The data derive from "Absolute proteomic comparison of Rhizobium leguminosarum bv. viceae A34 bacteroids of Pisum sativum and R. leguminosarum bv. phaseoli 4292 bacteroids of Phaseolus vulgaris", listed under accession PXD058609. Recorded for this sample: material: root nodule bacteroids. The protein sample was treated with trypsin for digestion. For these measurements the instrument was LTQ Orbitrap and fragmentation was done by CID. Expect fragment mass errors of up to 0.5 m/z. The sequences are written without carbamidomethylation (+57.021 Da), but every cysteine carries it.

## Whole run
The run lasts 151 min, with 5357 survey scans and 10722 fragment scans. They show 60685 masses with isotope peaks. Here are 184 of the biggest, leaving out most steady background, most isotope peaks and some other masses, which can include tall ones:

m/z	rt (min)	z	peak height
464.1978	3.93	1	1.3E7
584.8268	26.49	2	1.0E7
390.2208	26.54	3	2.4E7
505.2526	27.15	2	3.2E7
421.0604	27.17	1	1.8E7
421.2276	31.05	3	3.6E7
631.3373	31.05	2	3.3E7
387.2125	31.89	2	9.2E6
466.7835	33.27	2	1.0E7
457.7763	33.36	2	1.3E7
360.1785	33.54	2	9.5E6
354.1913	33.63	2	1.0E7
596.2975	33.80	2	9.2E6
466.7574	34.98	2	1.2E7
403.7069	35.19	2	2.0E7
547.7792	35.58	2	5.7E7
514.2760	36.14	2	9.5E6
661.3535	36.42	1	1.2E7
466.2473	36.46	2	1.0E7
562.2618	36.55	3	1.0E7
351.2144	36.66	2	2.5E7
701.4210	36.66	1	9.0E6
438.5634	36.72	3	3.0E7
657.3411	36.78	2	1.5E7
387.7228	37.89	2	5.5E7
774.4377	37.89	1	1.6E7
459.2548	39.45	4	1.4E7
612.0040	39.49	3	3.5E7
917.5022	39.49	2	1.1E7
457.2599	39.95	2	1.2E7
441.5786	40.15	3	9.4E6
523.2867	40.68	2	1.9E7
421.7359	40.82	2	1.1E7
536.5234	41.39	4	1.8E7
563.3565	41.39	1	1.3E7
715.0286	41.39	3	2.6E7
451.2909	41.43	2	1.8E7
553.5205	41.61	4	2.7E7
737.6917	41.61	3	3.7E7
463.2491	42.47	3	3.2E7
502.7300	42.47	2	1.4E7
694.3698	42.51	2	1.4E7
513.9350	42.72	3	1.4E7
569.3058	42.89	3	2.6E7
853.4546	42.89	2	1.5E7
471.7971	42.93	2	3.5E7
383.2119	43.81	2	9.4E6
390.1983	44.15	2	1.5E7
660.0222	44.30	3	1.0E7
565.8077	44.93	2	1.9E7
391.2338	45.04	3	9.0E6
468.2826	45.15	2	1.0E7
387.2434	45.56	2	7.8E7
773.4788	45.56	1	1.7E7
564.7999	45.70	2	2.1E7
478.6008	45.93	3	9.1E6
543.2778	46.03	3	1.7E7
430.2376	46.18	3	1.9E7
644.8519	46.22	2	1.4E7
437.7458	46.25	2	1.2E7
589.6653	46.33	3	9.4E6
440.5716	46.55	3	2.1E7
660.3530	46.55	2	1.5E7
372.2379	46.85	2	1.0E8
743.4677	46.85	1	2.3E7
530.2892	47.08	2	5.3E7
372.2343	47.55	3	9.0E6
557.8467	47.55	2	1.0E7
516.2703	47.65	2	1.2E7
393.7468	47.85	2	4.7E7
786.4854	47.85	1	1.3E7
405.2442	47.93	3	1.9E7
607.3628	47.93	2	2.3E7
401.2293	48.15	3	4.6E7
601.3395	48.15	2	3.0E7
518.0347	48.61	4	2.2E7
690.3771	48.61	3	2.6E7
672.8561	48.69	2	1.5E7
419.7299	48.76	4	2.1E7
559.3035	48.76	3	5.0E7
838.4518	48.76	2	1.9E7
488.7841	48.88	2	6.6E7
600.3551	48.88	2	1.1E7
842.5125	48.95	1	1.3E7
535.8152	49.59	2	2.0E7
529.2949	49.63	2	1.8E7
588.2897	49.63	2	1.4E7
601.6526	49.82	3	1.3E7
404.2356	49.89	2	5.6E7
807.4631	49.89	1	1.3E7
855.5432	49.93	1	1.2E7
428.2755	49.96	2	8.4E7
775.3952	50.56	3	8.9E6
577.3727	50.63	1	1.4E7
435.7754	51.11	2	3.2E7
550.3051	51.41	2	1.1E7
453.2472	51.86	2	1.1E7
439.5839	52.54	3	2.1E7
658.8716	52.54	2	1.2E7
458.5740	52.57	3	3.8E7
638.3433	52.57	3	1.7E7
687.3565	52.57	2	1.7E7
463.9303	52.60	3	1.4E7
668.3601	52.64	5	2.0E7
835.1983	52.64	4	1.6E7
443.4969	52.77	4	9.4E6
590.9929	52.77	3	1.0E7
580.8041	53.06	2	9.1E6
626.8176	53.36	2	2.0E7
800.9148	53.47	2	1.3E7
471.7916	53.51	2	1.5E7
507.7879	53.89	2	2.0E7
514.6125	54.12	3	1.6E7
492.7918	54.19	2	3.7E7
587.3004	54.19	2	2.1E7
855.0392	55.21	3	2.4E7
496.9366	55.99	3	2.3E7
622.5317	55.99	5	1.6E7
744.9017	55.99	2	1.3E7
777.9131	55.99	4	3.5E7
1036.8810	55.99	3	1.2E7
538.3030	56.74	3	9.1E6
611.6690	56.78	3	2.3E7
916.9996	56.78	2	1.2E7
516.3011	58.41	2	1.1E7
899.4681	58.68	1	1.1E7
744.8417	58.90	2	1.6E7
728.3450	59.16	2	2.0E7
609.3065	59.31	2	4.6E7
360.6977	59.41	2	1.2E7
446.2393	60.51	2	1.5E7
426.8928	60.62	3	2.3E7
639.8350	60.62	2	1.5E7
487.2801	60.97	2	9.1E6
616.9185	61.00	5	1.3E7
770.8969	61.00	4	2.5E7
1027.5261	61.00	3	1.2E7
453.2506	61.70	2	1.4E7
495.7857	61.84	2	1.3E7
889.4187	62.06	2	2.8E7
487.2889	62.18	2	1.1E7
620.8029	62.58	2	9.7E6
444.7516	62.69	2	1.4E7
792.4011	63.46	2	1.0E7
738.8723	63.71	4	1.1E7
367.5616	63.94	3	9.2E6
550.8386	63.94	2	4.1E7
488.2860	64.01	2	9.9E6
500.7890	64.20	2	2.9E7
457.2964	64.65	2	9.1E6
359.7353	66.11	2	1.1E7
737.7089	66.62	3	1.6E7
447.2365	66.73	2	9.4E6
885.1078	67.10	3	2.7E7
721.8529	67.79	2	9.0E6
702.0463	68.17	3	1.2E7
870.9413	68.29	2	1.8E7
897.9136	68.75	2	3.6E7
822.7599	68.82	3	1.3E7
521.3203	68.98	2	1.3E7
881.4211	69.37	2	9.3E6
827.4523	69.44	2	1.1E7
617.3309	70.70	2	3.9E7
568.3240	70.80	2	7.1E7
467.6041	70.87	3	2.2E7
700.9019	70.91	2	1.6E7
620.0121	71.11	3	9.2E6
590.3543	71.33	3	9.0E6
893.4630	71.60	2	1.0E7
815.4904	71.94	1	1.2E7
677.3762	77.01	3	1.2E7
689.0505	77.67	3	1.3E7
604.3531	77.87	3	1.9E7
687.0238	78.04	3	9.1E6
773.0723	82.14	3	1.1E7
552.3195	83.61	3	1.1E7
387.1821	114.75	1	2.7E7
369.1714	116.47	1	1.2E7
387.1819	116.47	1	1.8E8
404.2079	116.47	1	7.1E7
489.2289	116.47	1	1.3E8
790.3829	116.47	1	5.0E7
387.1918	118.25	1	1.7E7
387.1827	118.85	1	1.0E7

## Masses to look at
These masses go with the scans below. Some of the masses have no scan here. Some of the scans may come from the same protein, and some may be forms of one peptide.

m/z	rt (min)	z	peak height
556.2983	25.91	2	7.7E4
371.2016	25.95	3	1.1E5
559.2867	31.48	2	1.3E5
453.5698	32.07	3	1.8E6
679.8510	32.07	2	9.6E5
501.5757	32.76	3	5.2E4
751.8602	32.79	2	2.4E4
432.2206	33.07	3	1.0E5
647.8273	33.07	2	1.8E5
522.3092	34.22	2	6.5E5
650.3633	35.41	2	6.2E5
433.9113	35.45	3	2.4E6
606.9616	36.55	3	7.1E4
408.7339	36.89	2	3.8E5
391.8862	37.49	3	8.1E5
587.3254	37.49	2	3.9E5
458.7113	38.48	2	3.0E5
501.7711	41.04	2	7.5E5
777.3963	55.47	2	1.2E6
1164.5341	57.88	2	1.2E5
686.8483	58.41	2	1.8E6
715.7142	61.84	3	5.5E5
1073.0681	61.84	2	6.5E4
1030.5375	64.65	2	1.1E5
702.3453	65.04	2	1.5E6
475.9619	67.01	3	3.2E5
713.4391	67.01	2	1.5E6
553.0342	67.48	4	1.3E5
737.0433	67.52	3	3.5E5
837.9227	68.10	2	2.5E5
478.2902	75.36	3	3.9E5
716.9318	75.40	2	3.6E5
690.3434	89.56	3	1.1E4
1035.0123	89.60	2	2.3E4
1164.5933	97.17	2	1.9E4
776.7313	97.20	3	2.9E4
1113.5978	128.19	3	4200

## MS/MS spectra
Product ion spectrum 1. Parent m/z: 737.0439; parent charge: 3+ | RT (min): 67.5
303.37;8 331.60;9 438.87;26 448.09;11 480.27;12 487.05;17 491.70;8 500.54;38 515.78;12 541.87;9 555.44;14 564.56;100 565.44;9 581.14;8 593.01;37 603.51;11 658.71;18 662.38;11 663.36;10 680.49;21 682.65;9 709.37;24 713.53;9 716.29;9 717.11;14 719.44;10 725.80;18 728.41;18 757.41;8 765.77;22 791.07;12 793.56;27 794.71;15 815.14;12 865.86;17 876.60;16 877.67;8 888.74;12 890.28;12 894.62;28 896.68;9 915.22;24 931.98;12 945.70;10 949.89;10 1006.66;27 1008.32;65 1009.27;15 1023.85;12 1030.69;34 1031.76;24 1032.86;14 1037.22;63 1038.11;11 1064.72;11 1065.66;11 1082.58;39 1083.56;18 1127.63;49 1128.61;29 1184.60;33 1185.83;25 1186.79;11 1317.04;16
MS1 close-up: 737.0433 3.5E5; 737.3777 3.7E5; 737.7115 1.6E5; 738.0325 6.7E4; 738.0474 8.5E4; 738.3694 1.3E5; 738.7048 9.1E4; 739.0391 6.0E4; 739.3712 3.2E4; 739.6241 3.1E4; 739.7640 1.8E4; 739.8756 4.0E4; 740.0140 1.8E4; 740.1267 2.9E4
Interpreted peaks:
y2 303.37
y9 1030.69
y10 1127.63
y10^2+ 564.56
y11 1184.60
y11^2+ 593.01
y12^2+ 658.71
y14^2+ 765.77
y15^2+ 815.14
y16^2+ 865.86
y17^2+ 915.22
y19^2+ 1008.32
b5 480.27
b7 680.49
b8 793.56
b9 894.62
b9^2+ 448.09
b11 1082.58
b11^2+ 541.87
y6-H2O 713.53
b7-H2O 662.38
b9-H2O 876.60
b18-H2O^2+ 888.74
b8 iso1 794.71
b9-H2O iso1 877.67
y9 iso1 1031.76
b11 iso1 1083.56
y10 iso1 1128.61
Interpretation: HGGEVTVLTMGPPMAEDALRK - 0.99
Protein: Protein FixA (GGE66_006463, A0A7X0DX25)

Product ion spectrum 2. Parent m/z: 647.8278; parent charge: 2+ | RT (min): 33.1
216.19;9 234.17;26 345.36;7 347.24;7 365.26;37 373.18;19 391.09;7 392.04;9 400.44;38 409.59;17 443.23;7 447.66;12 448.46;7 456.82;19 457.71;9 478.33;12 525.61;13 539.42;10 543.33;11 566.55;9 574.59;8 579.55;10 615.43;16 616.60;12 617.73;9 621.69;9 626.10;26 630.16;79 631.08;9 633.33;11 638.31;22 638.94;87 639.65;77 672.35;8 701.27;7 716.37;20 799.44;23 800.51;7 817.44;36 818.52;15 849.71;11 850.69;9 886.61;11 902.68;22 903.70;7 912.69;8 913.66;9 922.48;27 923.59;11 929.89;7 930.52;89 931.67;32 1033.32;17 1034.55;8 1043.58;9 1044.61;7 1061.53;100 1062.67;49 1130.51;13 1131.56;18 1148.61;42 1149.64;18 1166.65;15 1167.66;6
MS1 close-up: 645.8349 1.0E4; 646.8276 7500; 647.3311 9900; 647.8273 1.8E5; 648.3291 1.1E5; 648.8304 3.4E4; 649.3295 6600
Interpreted peaks:
y2 234.17
y3 365.26
y4 478.33
y9 922.48
b3 373.18
b7 716.37
b8 817.44
b9 930.52
b10 1061.53
b11 1148.61
y3-H2O 347.24
b8-H2O 799.44
b10-H2O 1043.58
b11-H2O 1130.51
b11-NH3 1131.56
a2 or y2-H2O 216.19
precursor-H2O^2+ 638.94
b8 iso1 818.52
y9 iso1 923.59
b9 iso1 931.67
b10 iso1 1062.67
b11 iso1 1149.64
Interpretation: RSEGGTQTLMSK - 0.99
Protein: Protein FixA (GGE66_006463, A0A7X0DX25)

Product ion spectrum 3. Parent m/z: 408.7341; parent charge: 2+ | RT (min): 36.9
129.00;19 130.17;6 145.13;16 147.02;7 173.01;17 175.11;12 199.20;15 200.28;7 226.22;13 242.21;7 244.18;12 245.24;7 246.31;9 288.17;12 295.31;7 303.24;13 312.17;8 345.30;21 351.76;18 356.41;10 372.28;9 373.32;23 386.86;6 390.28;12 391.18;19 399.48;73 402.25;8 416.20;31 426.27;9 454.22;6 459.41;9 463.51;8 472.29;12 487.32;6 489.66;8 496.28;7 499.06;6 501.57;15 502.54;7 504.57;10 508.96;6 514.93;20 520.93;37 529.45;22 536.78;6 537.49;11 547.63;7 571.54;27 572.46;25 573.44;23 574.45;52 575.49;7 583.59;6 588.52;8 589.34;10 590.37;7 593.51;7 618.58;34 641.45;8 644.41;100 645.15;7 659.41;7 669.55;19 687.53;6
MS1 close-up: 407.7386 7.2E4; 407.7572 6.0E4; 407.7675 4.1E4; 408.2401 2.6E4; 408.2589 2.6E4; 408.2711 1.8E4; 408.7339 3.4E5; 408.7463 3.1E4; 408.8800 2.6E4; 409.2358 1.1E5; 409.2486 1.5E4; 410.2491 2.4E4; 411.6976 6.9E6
Interpreted peaks:
y1 175.11
y2 246.31
y3 345.30
y4 416.20
y5 529.45
y6 644.41
b2 173.01
b3 288.17
b5 472.29
b6 571.54
b5-H2O 454.22
a2 145.13
precursor-H2O^2+ 399.48
Interpretation: TADIAVAR - 0.98
Protein: Oxidoreductase (A4A59_23675, A0A154IFK9)

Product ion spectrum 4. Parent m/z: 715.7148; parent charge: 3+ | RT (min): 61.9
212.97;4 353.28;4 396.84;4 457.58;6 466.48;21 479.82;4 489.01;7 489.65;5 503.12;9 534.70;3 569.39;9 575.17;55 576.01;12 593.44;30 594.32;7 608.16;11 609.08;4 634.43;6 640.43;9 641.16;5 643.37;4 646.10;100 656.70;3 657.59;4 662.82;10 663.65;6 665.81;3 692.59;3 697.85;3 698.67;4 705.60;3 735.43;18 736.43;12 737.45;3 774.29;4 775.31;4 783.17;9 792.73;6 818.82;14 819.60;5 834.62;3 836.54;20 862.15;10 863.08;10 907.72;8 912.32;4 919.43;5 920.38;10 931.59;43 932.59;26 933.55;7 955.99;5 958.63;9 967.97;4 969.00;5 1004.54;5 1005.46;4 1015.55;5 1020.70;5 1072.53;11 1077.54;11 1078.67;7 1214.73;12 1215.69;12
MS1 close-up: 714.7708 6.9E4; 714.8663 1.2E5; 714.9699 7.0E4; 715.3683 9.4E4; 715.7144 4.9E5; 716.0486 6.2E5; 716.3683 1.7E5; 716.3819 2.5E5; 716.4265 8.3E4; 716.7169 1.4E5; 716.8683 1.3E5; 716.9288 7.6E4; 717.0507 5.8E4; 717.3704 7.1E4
Interpreted peaks:
y5 634.43
y6 735.43
y7 834.62
y8 931.59
y8^2+ 466.48
y11^2+ 662.82
y13^2+ 783.17
y14^2+ 818.82
y15^2+ 862.15
y15^3+ 575.17
y17^3+ 646.10
b10 1077.54
b11 1214.73
b11^2+ 608.16
b17^2+ 920.38
y8 iso1 932.59
b10 iso1 1078.67
Interpretation: [-17.0265]-QVPDSAQIRVHPVTNTIMR - 0.99
Protein: Protein FixA (GGE66_006463, A0A7X0DX25)

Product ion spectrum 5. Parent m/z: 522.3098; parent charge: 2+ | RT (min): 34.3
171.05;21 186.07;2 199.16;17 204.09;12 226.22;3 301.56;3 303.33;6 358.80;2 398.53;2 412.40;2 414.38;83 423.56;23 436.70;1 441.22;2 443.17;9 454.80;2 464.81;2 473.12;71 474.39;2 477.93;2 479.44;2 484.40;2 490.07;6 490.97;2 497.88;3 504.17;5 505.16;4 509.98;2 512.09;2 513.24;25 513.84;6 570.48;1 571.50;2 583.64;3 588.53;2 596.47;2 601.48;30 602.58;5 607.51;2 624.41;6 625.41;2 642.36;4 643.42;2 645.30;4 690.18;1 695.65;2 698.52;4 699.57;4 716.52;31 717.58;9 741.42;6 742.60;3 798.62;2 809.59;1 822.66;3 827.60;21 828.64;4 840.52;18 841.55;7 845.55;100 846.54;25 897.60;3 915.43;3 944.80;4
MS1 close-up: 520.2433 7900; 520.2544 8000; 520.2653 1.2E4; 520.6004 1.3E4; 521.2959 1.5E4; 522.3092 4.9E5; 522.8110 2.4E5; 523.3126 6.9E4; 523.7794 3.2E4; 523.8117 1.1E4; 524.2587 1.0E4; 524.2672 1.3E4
Interpreted peaks:
y2 204.09
y3 303.33
y6 601.48
y7 716.52
y8 845.55
y8^2+ 423.56
b2 199.16
b4 443.17
b7 741.42
b8 840.52
b9 897.60
y2-H2O 186.07
y7-H2O 698.52
y8-H2O 827.60
y8-H2O^2+ 414.38
a2 171.05
y5 or y9^2+ 473.12
precursor-H2O^2+ 513.24
y6 iso1 602.58
y7 iso1 717.58
b7 iso1 742.60
y8-H2O iso1 828.64
b8 iso1 841.55
y8 iso1 846.54
Interpretation: VVEDKGLVGK - 0.99
Protein: Rhamnose ABC transporter substrate-binding protein (A4A59_09325, A0A154IRU4)

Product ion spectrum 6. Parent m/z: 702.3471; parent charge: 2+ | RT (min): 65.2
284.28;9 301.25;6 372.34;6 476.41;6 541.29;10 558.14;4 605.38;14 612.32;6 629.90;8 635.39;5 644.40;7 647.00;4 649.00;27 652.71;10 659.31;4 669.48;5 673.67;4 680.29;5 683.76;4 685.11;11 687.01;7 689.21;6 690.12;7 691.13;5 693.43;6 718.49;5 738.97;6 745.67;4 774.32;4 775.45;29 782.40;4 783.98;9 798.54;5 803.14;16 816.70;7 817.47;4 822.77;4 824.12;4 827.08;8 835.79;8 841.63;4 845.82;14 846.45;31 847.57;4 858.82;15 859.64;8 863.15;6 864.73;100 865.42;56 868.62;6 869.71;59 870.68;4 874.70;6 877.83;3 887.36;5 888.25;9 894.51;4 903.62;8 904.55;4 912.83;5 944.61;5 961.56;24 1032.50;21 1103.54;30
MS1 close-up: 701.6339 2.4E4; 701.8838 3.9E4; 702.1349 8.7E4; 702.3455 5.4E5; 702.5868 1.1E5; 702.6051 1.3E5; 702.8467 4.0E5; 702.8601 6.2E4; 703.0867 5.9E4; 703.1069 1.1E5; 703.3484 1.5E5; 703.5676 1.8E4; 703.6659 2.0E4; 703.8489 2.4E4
Interpreted peaks:
y4 476.41
y5 605.38
y6 718.49
y7 775.45
y8 846.45
y9 961.56
y10 1032.50
y11 1103.54
b2 301.25
b5 558.14
b5-NH3 541.29
b6-NH3 612.32
b8-NH3 782.40
precursor-H2O^2+ 693.43
y8 iso1 847.57
Interpretation: WNAADAGIEDLTK - 0.99
Protein: Protein FixA (GGE66_006463, A0A7X0DX25)

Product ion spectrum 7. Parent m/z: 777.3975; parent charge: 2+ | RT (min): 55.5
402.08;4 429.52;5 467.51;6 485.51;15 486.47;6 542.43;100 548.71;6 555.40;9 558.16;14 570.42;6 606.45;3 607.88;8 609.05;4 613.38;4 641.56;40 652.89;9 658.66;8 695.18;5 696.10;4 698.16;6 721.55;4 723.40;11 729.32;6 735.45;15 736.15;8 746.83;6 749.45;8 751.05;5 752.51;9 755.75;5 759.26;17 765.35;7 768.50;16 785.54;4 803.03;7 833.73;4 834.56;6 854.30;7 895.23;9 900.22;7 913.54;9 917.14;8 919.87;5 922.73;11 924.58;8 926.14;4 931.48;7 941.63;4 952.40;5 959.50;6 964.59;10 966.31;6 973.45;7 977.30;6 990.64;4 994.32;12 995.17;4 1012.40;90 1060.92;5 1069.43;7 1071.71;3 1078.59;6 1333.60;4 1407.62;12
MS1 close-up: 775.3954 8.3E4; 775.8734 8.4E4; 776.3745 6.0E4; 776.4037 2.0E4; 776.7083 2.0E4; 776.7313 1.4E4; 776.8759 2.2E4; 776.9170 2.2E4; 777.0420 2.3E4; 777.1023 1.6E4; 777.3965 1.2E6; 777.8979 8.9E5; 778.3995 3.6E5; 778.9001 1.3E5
Interpreted peaks:
y5 485.51
y6 542.43
y7 641.56
y10 941.63
b6 613.38
b8 785.54
b9 913.54
b10 1012.40
b15 1407.62
y8-NH3 752.51
y10-NH3 924.58
y5 iso1 486.47
Interpretation: [-17.0265]-QTIDGDTAQVGPGIAK - 0.90
Protein: Protein FixA (GGE66_006463, A0A7X0DX25)

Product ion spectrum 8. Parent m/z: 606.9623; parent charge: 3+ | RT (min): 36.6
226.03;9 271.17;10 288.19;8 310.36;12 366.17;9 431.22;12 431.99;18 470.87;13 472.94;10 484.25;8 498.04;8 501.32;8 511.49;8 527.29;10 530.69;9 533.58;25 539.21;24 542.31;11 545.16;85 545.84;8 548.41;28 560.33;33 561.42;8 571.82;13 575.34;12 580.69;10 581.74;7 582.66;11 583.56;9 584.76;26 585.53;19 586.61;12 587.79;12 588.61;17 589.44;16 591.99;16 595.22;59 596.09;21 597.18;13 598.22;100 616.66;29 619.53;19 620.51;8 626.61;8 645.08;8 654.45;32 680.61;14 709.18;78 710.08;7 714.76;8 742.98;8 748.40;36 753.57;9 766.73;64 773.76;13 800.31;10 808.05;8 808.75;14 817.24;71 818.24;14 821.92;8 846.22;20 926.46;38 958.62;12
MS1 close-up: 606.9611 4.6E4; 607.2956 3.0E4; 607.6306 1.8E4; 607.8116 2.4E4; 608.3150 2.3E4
Interpreted peaks:
y5 548.41
y6 619.53
y7 748.40
y12^2+ 616.66
y13^2+ 680.61
y14^2+ 709.18
y15^2+ 766.73
y16^2+ 817.24
y16^3+ 545.16
b3 288.19
b10 958.62
b15^2+ 742.98
y6 iso1 620.51
Interpretation: GETDGKPGSEIEAGRMGK - 0.99
Protein: Rhamnose ABC transporter substrate-binding protein (A4A59_09325, A0A154IRU4)

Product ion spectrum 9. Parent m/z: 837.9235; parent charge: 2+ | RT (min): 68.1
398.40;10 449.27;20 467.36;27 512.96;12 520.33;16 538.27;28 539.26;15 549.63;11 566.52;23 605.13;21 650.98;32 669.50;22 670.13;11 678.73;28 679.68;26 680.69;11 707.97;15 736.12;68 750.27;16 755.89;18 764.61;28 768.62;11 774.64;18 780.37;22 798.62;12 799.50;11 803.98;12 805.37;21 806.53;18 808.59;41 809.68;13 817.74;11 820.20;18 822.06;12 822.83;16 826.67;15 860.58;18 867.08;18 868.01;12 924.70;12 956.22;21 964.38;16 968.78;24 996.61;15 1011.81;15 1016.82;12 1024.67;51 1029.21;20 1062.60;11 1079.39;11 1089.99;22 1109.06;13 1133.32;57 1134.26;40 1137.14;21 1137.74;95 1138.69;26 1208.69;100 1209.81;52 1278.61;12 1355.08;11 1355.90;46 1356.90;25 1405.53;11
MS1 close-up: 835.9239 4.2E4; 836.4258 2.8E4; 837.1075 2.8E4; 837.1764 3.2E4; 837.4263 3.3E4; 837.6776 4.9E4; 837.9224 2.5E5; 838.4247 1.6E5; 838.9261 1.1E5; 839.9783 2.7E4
Interpreted peaks:
y4 467.36
y5 538.27
y7 780.37
y9 996.61
b3 398.40
b5 566.52
b7 808.59
b9 1024.67
b10 1137.74
b11 1208.69
b12 1355.90
b13^2+ 736.12
y4-H2O 449.27
y5-H2O 520.33
b7 iso1 809.68
b10 iso1 1138.69
b11 iso1 1209.81
b12 iso1 1356.90
Interpretation: LRQPALESELAFDGE - 0.99
Protein: Protein FixA (GGE66_006463, A0A7X0DX25)

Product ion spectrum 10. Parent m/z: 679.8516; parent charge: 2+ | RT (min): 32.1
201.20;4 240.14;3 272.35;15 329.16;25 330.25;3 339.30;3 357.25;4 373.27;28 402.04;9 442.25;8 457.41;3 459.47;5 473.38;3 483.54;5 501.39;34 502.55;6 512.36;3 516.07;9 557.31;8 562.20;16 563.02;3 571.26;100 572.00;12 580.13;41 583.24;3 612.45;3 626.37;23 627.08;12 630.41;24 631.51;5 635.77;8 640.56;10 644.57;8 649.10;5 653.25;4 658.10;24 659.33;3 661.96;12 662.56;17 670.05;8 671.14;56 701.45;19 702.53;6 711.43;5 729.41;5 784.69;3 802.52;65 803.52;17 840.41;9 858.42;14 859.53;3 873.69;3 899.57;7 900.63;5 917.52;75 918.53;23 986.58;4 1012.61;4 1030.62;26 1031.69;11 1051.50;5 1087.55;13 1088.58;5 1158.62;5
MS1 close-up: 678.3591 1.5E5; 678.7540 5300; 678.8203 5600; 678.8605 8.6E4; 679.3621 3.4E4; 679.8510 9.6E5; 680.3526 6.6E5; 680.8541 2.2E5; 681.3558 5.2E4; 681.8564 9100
Interpreted peaks:
y2 272.35
y3 373.27
y4 501.39
y5 630.41
y6 701.45
y7 802.52
y7^2+ 402.04
y8 917.52
y8^2+ 459.47
y9 1030.62
y9^2+ 516.07
y10 1158.62
y10^2+ 580.13
y11^2+ 644.57
b2 201.20
b3 329.16
b4 442.25
b5 557.31
b7 729.41
b8 858.42
b9 986.58
b10 1087.55
y5-H2O 612.45
y8-H2O 899.57
y9-H2O 1012.61
b7-H2O 711.43
b8-H2O 840.41
precursor-H2O^2+ 671.14
y4 iso1 502.55
y5 iso1 631.51
y6 iso1 702.53
y7 iso1 803.52
b8 iso1 859.53
y8 iso1 918.53
y9 iso1 1031.69
b10 iso1 1088.58
Interpretation: AEQIDTAEKTPR - 0.99
Protein: Protein FixA (GGE66_006463, A0A7X0DX25)

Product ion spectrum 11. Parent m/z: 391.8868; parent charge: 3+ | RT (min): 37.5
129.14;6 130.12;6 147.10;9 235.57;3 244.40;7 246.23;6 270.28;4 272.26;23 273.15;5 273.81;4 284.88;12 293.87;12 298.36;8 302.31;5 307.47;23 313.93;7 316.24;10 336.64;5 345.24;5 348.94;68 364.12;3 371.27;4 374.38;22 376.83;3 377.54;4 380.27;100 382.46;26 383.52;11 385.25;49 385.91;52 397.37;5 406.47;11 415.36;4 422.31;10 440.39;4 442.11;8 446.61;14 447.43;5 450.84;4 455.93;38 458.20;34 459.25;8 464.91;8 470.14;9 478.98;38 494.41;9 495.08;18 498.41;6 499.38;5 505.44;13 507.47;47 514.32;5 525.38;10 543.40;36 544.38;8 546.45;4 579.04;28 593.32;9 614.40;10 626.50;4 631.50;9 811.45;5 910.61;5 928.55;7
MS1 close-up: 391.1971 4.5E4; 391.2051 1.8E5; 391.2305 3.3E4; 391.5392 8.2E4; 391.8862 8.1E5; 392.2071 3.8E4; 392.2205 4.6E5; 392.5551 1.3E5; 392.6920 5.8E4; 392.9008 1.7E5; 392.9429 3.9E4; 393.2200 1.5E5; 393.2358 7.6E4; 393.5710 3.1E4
Interpreted peaks:
y1 147.10
y2 246.23
y3 345.24
y5 543.40
y5^2+ 272.26
y8^2+ 422.31
y9^2+ 478.98
y10^2+ 507.47
b6 631.50
b8^2+ 415.36
b9 928.55
b9^2+ 464.91
b10^2+ 514.32
y1-H2O 129.14
y1-NH3 130.12
y5-H2O 525.38
b8-H2O 811.45
b8-H2O^2+ 406.47
b9-H2O^2+ 455.93
b10-H2O^2+ 505.44
precursor-H2O^3+ 385.91
Interpretation: CGLRGSPTVVK - 0.99
Protein: Protein FixA (GGE66_006463, A0A7X0DX25)

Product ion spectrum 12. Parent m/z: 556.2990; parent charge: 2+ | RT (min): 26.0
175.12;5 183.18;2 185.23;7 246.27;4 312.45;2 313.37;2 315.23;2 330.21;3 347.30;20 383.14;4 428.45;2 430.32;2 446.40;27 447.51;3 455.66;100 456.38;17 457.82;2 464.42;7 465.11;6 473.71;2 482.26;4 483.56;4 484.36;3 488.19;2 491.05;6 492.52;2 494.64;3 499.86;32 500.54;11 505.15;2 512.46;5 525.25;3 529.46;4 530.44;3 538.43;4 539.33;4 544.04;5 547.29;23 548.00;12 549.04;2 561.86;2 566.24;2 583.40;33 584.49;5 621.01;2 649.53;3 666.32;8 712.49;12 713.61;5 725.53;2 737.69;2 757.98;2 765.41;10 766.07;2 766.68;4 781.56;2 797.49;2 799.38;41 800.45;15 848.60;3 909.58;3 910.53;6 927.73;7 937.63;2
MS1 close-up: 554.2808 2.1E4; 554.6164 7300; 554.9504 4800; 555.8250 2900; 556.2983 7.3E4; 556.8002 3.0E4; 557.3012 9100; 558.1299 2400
Interpreted peaks:
y1 175.12
y2 246.27
y3 347.30
y4 446.40
y5 583.40
y6 712.49
y7 799.38
y9^2+ 499.86
b2 185.23
b5 529.46
b6 666.32
b7 765.41
b9 937.63
y3-NH3 330.21
y8-NH3 910.53
b8-H2O 848.60
precursor-H2O^2+ 547.29
y4 iso1 447.51
y5 iso1 584.49
y6 iso1 713.61
y7 iso1 800.45
Interpretation: IAQSEHVTAR - 0.99
Protein: NAD kinase (A4A59_007515, A0ACD5F8J6)

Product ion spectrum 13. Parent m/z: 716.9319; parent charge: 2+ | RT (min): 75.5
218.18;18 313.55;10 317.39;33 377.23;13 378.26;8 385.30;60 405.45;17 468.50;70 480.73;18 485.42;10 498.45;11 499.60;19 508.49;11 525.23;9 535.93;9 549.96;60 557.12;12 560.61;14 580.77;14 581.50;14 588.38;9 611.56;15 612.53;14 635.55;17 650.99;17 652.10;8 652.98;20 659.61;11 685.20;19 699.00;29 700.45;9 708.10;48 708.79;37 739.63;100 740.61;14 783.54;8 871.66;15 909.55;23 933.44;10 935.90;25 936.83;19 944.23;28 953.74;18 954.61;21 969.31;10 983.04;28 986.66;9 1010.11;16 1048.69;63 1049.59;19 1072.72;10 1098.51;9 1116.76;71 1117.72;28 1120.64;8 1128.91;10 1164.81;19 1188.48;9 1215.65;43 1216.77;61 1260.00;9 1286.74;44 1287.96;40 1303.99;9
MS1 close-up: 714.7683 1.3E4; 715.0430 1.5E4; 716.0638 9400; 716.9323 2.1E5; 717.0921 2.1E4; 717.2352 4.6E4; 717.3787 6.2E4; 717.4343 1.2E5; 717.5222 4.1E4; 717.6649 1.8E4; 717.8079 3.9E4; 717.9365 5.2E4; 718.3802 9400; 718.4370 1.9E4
Interpreted peaks:
y2 218.18
y3 317.39
y5 581.50
y8^2+ 468.50
y9 1048.69
y9^2+ 525.23
b3 385.30
b4 498.45
b5 611.56
b6 739.63
b8 953.74
b9 1116.76
b10 1215.65
b11 1286.74
precursor-H2O^2+ 708.10
b6 iso1 740.61
y9 iso1 1049.59
b9 iso1 1117.72
Interpretation: RLDLLQLTYVAK - 0.99
Protein: Protein FixA (GGE66_006463, A0A7X0DX25)

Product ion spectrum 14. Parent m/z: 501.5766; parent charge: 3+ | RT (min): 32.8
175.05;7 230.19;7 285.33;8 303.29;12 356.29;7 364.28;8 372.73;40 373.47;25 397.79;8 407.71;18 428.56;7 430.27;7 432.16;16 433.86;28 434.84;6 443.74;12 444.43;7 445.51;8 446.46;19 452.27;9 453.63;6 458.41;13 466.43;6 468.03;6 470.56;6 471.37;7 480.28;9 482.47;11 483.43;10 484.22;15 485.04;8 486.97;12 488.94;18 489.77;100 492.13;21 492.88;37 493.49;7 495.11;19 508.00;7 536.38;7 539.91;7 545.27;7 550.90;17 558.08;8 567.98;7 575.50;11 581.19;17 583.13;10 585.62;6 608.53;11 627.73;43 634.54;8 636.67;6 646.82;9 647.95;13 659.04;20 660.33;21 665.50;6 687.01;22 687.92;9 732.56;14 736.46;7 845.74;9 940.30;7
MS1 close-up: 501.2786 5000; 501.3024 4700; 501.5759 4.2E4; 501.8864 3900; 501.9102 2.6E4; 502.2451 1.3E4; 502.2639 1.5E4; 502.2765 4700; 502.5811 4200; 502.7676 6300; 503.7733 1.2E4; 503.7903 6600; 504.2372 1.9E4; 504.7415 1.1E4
Compared with scan 8, this peptide measures about 316.16 Da lighter. Moved by the same mass, divided by the ion's charge: scan 8's y6 to 303.29 (y3 here), y7 to 432.16 (y4 here), y12^2+ to 458.41 (y9^2+ here), y14^2+ to 550.90 (y11^2+ here), y15^2+ to 608.53 (y12^2+ here).
Interpreted peaks:
y1 175.05
y3 303.29
y4 432.16
y5 545.27
y9^2+ 458.41
y11^2+ 550.90
y12^2+ 608.53
y13^2+ 659.04
b11^2+ 536.38
b13-H2O^2+ or b13-NH3^2+ 627.73
Interpretation: GETDGKPGSEIEAGR - 0.99
Protein: Rhamnose ABC transporter substrate-binding protein (A4A59_09325, A0A154IRU4)

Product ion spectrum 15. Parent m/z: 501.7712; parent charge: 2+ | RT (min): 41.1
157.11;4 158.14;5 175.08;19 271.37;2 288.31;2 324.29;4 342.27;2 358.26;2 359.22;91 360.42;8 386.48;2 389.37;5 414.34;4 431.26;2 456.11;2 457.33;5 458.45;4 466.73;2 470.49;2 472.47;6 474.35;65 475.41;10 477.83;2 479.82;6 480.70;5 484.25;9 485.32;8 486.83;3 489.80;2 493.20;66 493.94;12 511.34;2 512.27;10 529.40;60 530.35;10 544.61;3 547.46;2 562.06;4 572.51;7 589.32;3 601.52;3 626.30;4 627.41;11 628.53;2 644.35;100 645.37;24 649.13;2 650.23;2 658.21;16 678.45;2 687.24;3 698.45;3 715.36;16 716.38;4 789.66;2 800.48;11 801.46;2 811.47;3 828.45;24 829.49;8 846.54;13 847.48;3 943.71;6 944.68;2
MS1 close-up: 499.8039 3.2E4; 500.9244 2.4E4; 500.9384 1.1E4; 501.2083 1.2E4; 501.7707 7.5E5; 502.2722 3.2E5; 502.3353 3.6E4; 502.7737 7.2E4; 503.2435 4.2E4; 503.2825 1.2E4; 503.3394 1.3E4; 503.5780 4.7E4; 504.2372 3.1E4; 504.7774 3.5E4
Interpreted peaks:
y1 175.08
y2 288.31
y3 359.22
y4 474.35
y5 589.32
y8 846.54
b4 414.34
b5 529.40
b6 644.35
b7 715.36
b8 828.45
y1-H2O 157.11
y1-NH3 158.14
y3-NH3 342.27
y4-NH3 457.33
b5-H2O 511.34
b5-NH3 512.27
b6-H2O 626.30
b6-NH3 627.41
b7-NH3 698.45
b8-NH3 811.47
a8 800.48
precursor-H2O^2+ 493.20
y4 iso1 475.41
b5 iso1 530.35
b6-NH3 iso1 628.53
b6 iso1 645.37
b7 iso1 716.38
y8 iso1 847.48
Interpretation: RGSLDDALR - 0.99
Protein: Protein FixA (GGE66_006463, A0A7X0DX25)

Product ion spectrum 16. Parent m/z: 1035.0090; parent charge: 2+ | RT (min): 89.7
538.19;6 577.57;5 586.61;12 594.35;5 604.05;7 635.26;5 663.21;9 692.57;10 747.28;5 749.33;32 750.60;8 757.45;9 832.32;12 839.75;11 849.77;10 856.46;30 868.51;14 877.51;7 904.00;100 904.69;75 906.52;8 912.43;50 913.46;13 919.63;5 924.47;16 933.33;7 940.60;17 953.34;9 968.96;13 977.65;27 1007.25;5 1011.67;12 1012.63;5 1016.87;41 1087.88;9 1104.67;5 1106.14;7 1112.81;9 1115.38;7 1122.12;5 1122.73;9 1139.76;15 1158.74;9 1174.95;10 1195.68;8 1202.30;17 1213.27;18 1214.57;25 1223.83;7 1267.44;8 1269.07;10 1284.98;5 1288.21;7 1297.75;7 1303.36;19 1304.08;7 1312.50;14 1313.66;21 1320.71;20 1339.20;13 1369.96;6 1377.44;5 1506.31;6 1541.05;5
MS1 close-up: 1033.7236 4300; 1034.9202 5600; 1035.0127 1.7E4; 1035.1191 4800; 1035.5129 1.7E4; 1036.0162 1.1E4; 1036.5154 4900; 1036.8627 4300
Interpreted peaks:
y7 749.33
y8 912.43
y12 1312.50
y17^2+ 904.00
y18^2+ 977.65
b7 757.45
b8 856.46
b12 1320.71
y11-H2O 1195.68
y8 iso1 913.46
Interpretation: DFPGLNLVTTVYGDDLSDK - 0.99
Protein: Rhamnose ABC transporter substrate-binding protein (A4A59_09325, A0A154IRU4)

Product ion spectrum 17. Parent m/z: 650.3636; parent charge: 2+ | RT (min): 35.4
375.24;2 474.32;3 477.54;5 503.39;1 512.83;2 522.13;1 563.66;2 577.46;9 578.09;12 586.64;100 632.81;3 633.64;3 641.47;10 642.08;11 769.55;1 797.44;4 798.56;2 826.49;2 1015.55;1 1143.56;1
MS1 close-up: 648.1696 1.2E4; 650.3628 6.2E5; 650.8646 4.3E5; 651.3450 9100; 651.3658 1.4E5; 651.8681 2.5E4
Interpreted peaks:
y4 503.39
y7 826.49
b4 474.32
b7 797.44
b8^2+ 477.54
b10^2+ 577.46
a3 375.24
precursor-H2O^2+ 641.47
b7 iso1 798.56
Interpretation: RVFAPPERAEK - 0.99
Protein: Protein FixA (GGE66_006463, A0A7X0DX25)

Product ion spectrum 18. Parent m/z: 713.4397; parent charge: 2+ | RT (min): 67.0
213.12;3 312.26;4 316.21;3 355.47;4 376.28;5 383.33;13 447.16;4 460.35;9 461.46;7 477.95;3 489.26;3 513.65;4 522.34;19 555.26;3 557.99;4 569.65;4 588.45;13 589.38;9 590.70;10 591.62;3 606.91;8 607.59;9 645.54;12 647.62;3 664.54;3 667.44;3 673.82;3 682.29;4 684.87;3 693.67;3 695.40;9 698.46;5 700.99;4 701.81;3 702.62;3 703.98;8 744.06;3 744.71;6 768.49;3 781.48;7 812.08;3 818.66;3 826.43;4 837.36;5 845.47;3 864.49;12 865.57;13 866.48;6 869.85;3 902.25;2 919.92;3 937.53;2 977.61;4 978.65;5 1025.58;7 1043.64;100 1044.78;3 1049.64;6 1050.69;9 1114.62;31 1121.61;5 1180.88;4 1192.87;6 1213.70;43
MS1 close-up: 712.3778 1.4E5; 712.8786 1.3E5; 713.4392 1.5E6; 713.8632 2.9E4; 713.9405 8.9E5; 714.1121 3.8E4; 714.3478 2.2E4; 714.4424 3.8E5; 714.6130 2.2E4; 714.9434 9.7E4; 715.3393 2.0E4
Interpreted peaks:
y4 376.28
y5 489.26
y6 588.45
y7 645.54
y9 845.47
y11 1043.64
y11^2+ 522.34
y12 1114.62
y12^2+ 557.99
y13 1213.70
y13^2+ 607.59
b2 213.12
b3 312.26
b4 383.33
b8 781.48
b10 937.53
b11 1050.69
b12 1121.61
b13 1192.87
y11-H2O 1025.58
b7-H2O 664.54
y11 iso1 1044.78
Interpretation: VIVAPTTVGVLAASK - 0.99
Protein: Rhamnose ABC transporter substrate-binding protein (A4A59_09325, A0A154IRU4)

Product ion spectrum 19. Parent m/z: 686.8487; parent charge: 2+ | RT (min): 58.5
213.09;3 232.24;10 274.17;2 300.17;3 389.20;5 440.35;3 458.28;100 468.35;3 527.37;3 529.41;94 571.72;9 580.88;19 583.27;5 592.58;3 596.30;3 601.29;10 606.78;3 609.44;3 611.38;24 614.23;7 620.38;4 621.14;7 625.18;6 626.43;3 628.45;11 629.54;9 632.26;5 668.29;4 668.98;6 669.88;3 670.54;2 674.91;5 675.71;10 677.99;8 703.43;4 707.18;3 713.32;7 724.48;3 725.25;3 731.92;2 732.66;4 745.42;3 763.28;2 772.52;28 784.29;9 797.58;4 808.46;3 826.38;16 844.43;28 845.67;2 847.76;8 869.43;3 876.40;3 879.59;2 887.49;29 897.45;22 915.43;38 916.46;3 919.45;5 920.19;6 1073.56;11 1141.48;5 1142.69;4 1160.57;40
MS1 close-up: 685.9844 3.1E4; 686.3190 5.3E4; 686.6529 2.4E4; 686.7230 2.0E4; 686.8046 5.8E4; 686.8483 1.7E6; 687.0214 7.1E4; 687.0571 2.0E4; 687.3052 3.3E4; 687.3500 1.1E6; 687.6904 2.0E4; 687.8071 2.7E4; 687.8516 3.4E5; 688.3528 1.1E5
Interpreted peaks:
y2 232.24
y4 458.28
y5 529.41
y6 628.45
y8 772.52
y9 887.49
y10 1073.56
y11 1160.57
y11^2+ 580.88
b2 213.09
b3 300.17
b5 601.29
b7 745.42
b8 844.43
b9 915.43
b11 1141.48
y4-H2O 440.35
y6-NH3 611.38
y9-H2O 869.43
b4-H2O 468.35
b5-H2O 583.27
b8-H2O 826.38
b9-H2O 897.45
precursor-H2O^2+ 677.99
b9 iso1 916.46
Interpretation: VISWDSGVAPEGR - 0.99
Protein: Rhamnose ABC transporter substrate-binding protein (A4A59_09325, A0A154IRU4)

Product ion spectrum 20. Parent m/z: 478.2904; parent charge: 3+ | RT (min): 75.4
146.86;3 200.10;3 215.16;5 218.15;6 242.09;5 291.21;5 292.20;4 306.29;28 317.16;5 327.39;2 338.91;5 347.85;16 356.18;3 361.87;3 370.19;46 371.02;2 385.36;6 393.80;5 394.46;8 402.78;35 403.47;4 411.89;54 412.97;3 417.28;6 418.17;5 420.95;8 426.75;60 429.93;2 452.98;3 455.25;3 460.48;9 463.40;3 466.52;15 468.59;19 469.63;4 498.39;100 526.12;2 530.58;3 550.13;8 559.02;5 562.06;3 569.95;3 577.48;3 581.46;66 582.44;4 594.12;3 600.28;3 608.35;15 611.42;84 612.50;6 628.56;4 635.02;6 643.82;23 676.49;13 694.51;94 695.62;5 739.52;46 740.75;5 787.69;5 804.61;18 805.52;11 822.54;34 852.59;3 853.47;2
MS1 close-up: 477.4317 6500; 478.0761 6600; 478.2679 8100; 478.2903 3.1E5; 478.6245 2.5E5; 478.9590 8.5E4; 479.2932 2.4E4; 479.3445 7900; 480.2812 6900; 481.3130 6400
The same neutral mass as scan 13, in a different charge state and at about the same time. Shared peaks include that scan's b3, b4, b5, b6, y2 and y5.
Interpreted peaks:
y2 218.15
y5 581.46
y6 694.51
y6^2+ 347.85
y7 822.54
y7^2+ 411.89
b3 385.36
b4 498.39
b5 611.42
b5^2+ 306.29
b6 739.52
b6^2+ 370.19
b7 852.59
b7^2+ 426.75
b9^2+ 559.02
b10^2+ 608.35
b11^2+ 643.82
y6-H2O 676.49
y7-H2O 804.61
y8^2+ or b8-H2O^2+ 468.59
b5 iso1 612.50
y6 iso1 695.62
y7-H2O iso1 805.52
Interpretation: RLDLLQLTYVAK - 0.99
Protein: Protein FixA (GGE66_006463, A0A7X0DX25)

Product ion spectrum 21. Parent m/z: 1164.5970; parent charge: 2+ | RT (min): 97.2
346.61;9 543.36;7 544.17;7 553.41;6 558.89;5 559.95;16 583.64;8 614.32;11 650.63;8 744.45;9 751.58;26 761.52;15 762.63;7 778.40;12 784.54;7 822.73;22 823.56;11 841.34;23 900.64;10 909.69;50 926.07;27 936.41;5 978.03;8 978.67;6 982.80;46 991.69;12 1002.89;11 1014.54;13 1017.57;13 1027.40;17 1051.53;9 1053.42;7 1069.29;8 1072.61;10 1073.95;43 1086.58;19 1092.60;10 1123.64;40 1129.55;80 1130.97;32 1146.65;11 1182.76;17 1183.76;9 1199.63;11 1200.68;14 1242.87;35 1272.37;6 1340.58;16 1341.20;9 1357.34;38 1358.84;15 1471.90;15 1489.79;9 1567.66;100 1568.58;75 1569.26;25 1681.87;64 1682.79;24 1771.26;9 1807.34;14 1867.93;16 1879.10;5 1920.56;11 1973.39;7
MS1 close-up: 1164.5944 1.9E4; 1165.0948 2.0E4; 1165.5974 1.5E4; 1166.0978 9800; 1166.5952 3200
Interpreted peaks:
y5 650.63
y6 751.58
y7 822.73
y8 909.69
y9 1072.61
y10 1129.55
y11 1242.87
y12 1357.34
y14 1567.66
y14^2+ 784.54
y15 1681.87
y16 1867.93
b6 761.52
b9 1086.58
b10 1199.63
y18-H2O^2+ 1017.57
b6-NH3 744.45
b7-NH3 841.34
b10-NH3 1182.76
b13-NH3 1489.79
b6 iso1 762.63
y7 iso1 823.56
b10-NH3 iso1 1183.76
y14 iso1 1568.58
y15 iso1 1682.79
Interpretation: EFAIWNPIDLGYSATQIAYR - 0.99
Protein: Rhamnose ABC transporter substrate-binding protein (A4A59_09325, A0A154IRU4)

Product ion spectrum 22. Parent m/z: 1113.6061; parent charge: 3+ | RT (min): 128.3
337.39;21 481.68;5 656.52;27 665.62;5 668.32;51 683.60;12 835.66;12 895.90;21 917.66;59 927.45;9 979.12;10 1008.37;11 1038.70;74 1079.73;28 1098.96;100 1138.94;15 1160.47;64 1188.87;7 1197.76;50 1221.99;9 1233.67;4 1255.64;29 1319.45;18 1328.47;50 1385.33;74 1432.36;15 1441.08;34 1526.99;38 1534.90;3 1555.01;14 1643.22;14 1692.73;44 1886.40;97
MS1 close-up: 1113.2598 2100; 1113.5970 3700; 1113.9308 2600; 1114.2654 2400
Interpreted peaks: no assignments
Interpretation: no peptide assigned

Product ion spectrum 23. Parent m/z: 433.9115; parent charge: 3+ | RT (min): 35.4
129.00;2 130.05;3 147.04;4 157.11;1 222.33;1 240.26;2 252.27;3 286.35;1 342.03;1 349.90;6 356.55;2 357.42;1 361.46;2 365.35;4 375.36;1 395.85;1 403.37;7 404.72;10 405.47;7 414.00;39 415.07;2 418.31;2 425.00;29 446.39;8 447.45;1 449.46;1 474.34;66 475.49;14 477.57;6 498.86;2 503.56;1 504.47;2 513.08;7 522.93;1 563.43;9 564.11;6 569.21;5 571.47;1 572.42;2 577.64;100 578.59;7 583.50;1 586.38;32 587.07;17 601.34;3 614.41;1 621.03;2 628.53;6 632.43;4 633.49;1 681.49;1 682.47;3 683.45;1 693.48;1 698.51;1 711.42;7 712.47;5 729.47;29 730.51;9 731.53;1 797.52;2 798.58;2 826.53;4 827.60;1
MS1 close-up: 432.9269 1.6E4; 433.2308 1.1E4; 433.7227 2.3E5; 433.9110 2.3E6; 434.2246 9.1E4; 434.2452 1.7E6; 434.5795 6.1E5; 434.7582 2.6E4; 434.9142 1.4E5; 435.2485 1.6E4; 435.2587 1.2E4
Same neutral mass as scan 17, at another charge and at about the same time. Shared peaks include scan 17's b4, b7, b8^2+, b10^2+ and y7.
Interpreted peaks:
y1 147.04
y4^2+ 252.27
y5 632.43
y6 729.47
y6^2+ 365.35
y7 826.53
y7^2+ 414.00
b3 403.37
b4 474.34
b7 797.52
b8^2+ 477.57
b9^2+ 513.08
b10^2+ 577.64
y6-H2O 711.42
y7-H2O^2+ 404.72
y10-H2O^2+ 563.43
a4 446.39
b4 iso1 475.49
y5 iso1 633.49
y6 iso1 730.51
y7 iso1 827.60
Interpretation: RVFAPPERAEK - 0.99
Protein: Protein FixA (GGE66_006463, A0A7X0DX25)

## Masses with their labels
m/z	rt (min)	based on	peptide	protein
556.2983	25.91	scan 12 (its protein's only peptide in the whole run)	IAQSEHVTAR	NAD kinase (A0ACD5F8J6) (rests on one peptide)
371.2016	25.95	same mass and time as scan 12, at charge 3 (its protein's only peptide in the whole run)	IAQSEHVTAR	NAD kinase (A0ACD5F8J6) (rests on one peptide)
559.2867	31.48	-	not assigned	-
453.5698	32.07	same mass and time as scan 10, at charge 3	AEQIDTAEKTPR	Protein FixA (A0A7X0DX25)
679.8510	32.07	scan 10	AEQIDTAEKTPR	Protein FixA (A0A7X0DX25)
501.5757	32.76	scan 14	GETDGKPGSEIEAGR	Rhamnose ABC transporter substrate-binding protein (A0A154IRU4)
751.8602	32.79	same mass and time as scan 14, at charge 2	GETDGKPGSEIEAGR	Rhamnose ABC transporter substrate-binding protein (A0A154IRU4)
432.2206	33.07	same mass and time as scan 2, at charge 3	RSEGGTQTLMSK	Protein FixA (A0A7X0DX25)
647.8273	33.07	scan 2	RSEGGTQTLMSK	Protein FixA (A0A7X0DX25)
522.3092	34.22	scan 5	VVEDKGLVGK	Rhamnose ABC transporter substrate-binding protein (A0A154IRU4)
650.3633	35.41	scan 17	RVFAPPERAEK	Protein FixA (A0A7X0DX25)
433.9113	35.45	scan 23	RVFAPPERAEK	Protein FixA (A0A7X0DX25)
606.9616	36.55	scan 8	GETDGKPGSEIEAGRMGK	Rhamnose ABC transporter substrate-binding protein (A0A154IRU4)
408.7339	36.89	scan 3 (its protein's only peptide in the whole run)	TADIAVAR	Oxidoreductase (A0A154IFK9) (rests on one peptide)
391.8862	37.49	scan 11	CGLRGSPTVVK	Protein FixA (A0A7X0DX25)
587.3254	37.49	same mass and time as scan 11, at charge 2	CGLRGSPTVVK	Protein FixA (A0A7X0DX25)
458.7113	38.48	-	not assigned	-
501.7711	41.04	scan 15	RGSLDDALR	Protein FixA (A0A7X0DX25)
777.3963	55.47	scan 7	[-17.0265]-QTIDGDTAQVGPGIAK	Protein FixA (A0A7X0DX25)
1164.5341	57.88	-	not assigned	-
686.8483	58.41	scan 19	VISWDSGVAPEGR	Rhamnose ABC transporter substrate-binding protein (A0A154IRU4)
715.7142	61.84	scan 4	[-17.0265]-QVPDSAQIRVHPVTNTIMR	Protein FixA (A0A7X0DX25)
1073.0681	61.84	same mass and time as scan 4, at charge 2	[-17.0265]-QVPDSAQIRVHPVTNTIMR	Protein FixA (A0A7X0DX25)
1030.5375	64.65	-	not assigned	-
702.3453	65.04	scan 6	WNAADAGIEDLTK	Protein FixA (A0A7X0DX25)
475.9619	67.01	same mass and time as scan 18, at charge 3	VIVAPTTVGVLAASK	Rhamnose ABC transporter substrate-binding protein (A0A154IRU4)
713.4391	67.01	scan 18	VIVAPTTVGVLAASK	Rhamnose ABC transporter substrate-binding protein (A0A154IRU4)
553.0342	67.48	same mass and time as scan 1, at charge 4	HGGEVTVLTMGPPMAEDALRK	Protein FixA (A0A7X0DX25)
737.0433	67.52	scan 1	HGGEVTVLTMGPPMAEDALRK	Protein FixA (A0A7X0DX25)
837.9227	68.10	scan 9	LRQPALESELAFDGE	Protein FixA (A0A7X0DX25)
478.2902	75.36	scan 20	RLDLLQLTYVAK	Protein FixA (A0A7X0DX25)
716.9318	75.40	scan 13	RLDLLQLTYVAK	Protein FixA (A0A7X0DX25)
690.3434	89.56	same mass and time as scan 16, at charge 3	DFPGLNLVTTVYGDDLSDK	Rhamnose ABC transporter substrate-binding protein (A0A154IRU4)
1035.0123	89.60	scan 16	DFPGLNLVTTVYGDDLSDK	Rhamnose ABC transporter substrate-binding protein (A0A154IRU4)
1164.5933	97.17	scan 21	EFAIWNPIDLGYSATQIAYR	Rhamnose ABC transporter substrate-binding protein (A0A154IRU4)
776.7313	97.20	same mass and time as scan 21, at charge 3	EFAIWNPIDLGYSATQIAYR	Rhamnose ABC transporter substrate-binding protein (A0A154IRU4)
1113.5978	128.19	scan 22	not assigned	-

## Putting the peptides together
- Scans 1, 2, 4, 6, 7, 9, 10, 11, 13, 15, 17, 20 and 23: 11 peptides of Protein FixA (GGE66_006463, A0A7X0DX25). These scans cover residues 9-27, 52-72, 123-150, 166-177, 193-201, 210-256 and 268-282 of its 282 residues.
- Scans 5, 8, 14, 16, 18, 19 and 21: 7 peptides of Rhamnose ABC transporter substrate-binding protein (A4A59_09325, A0A154IRU4). These scans cover residues 112-124, 180-198, 215-239, 262-281 and 285-302 of its 331 residues.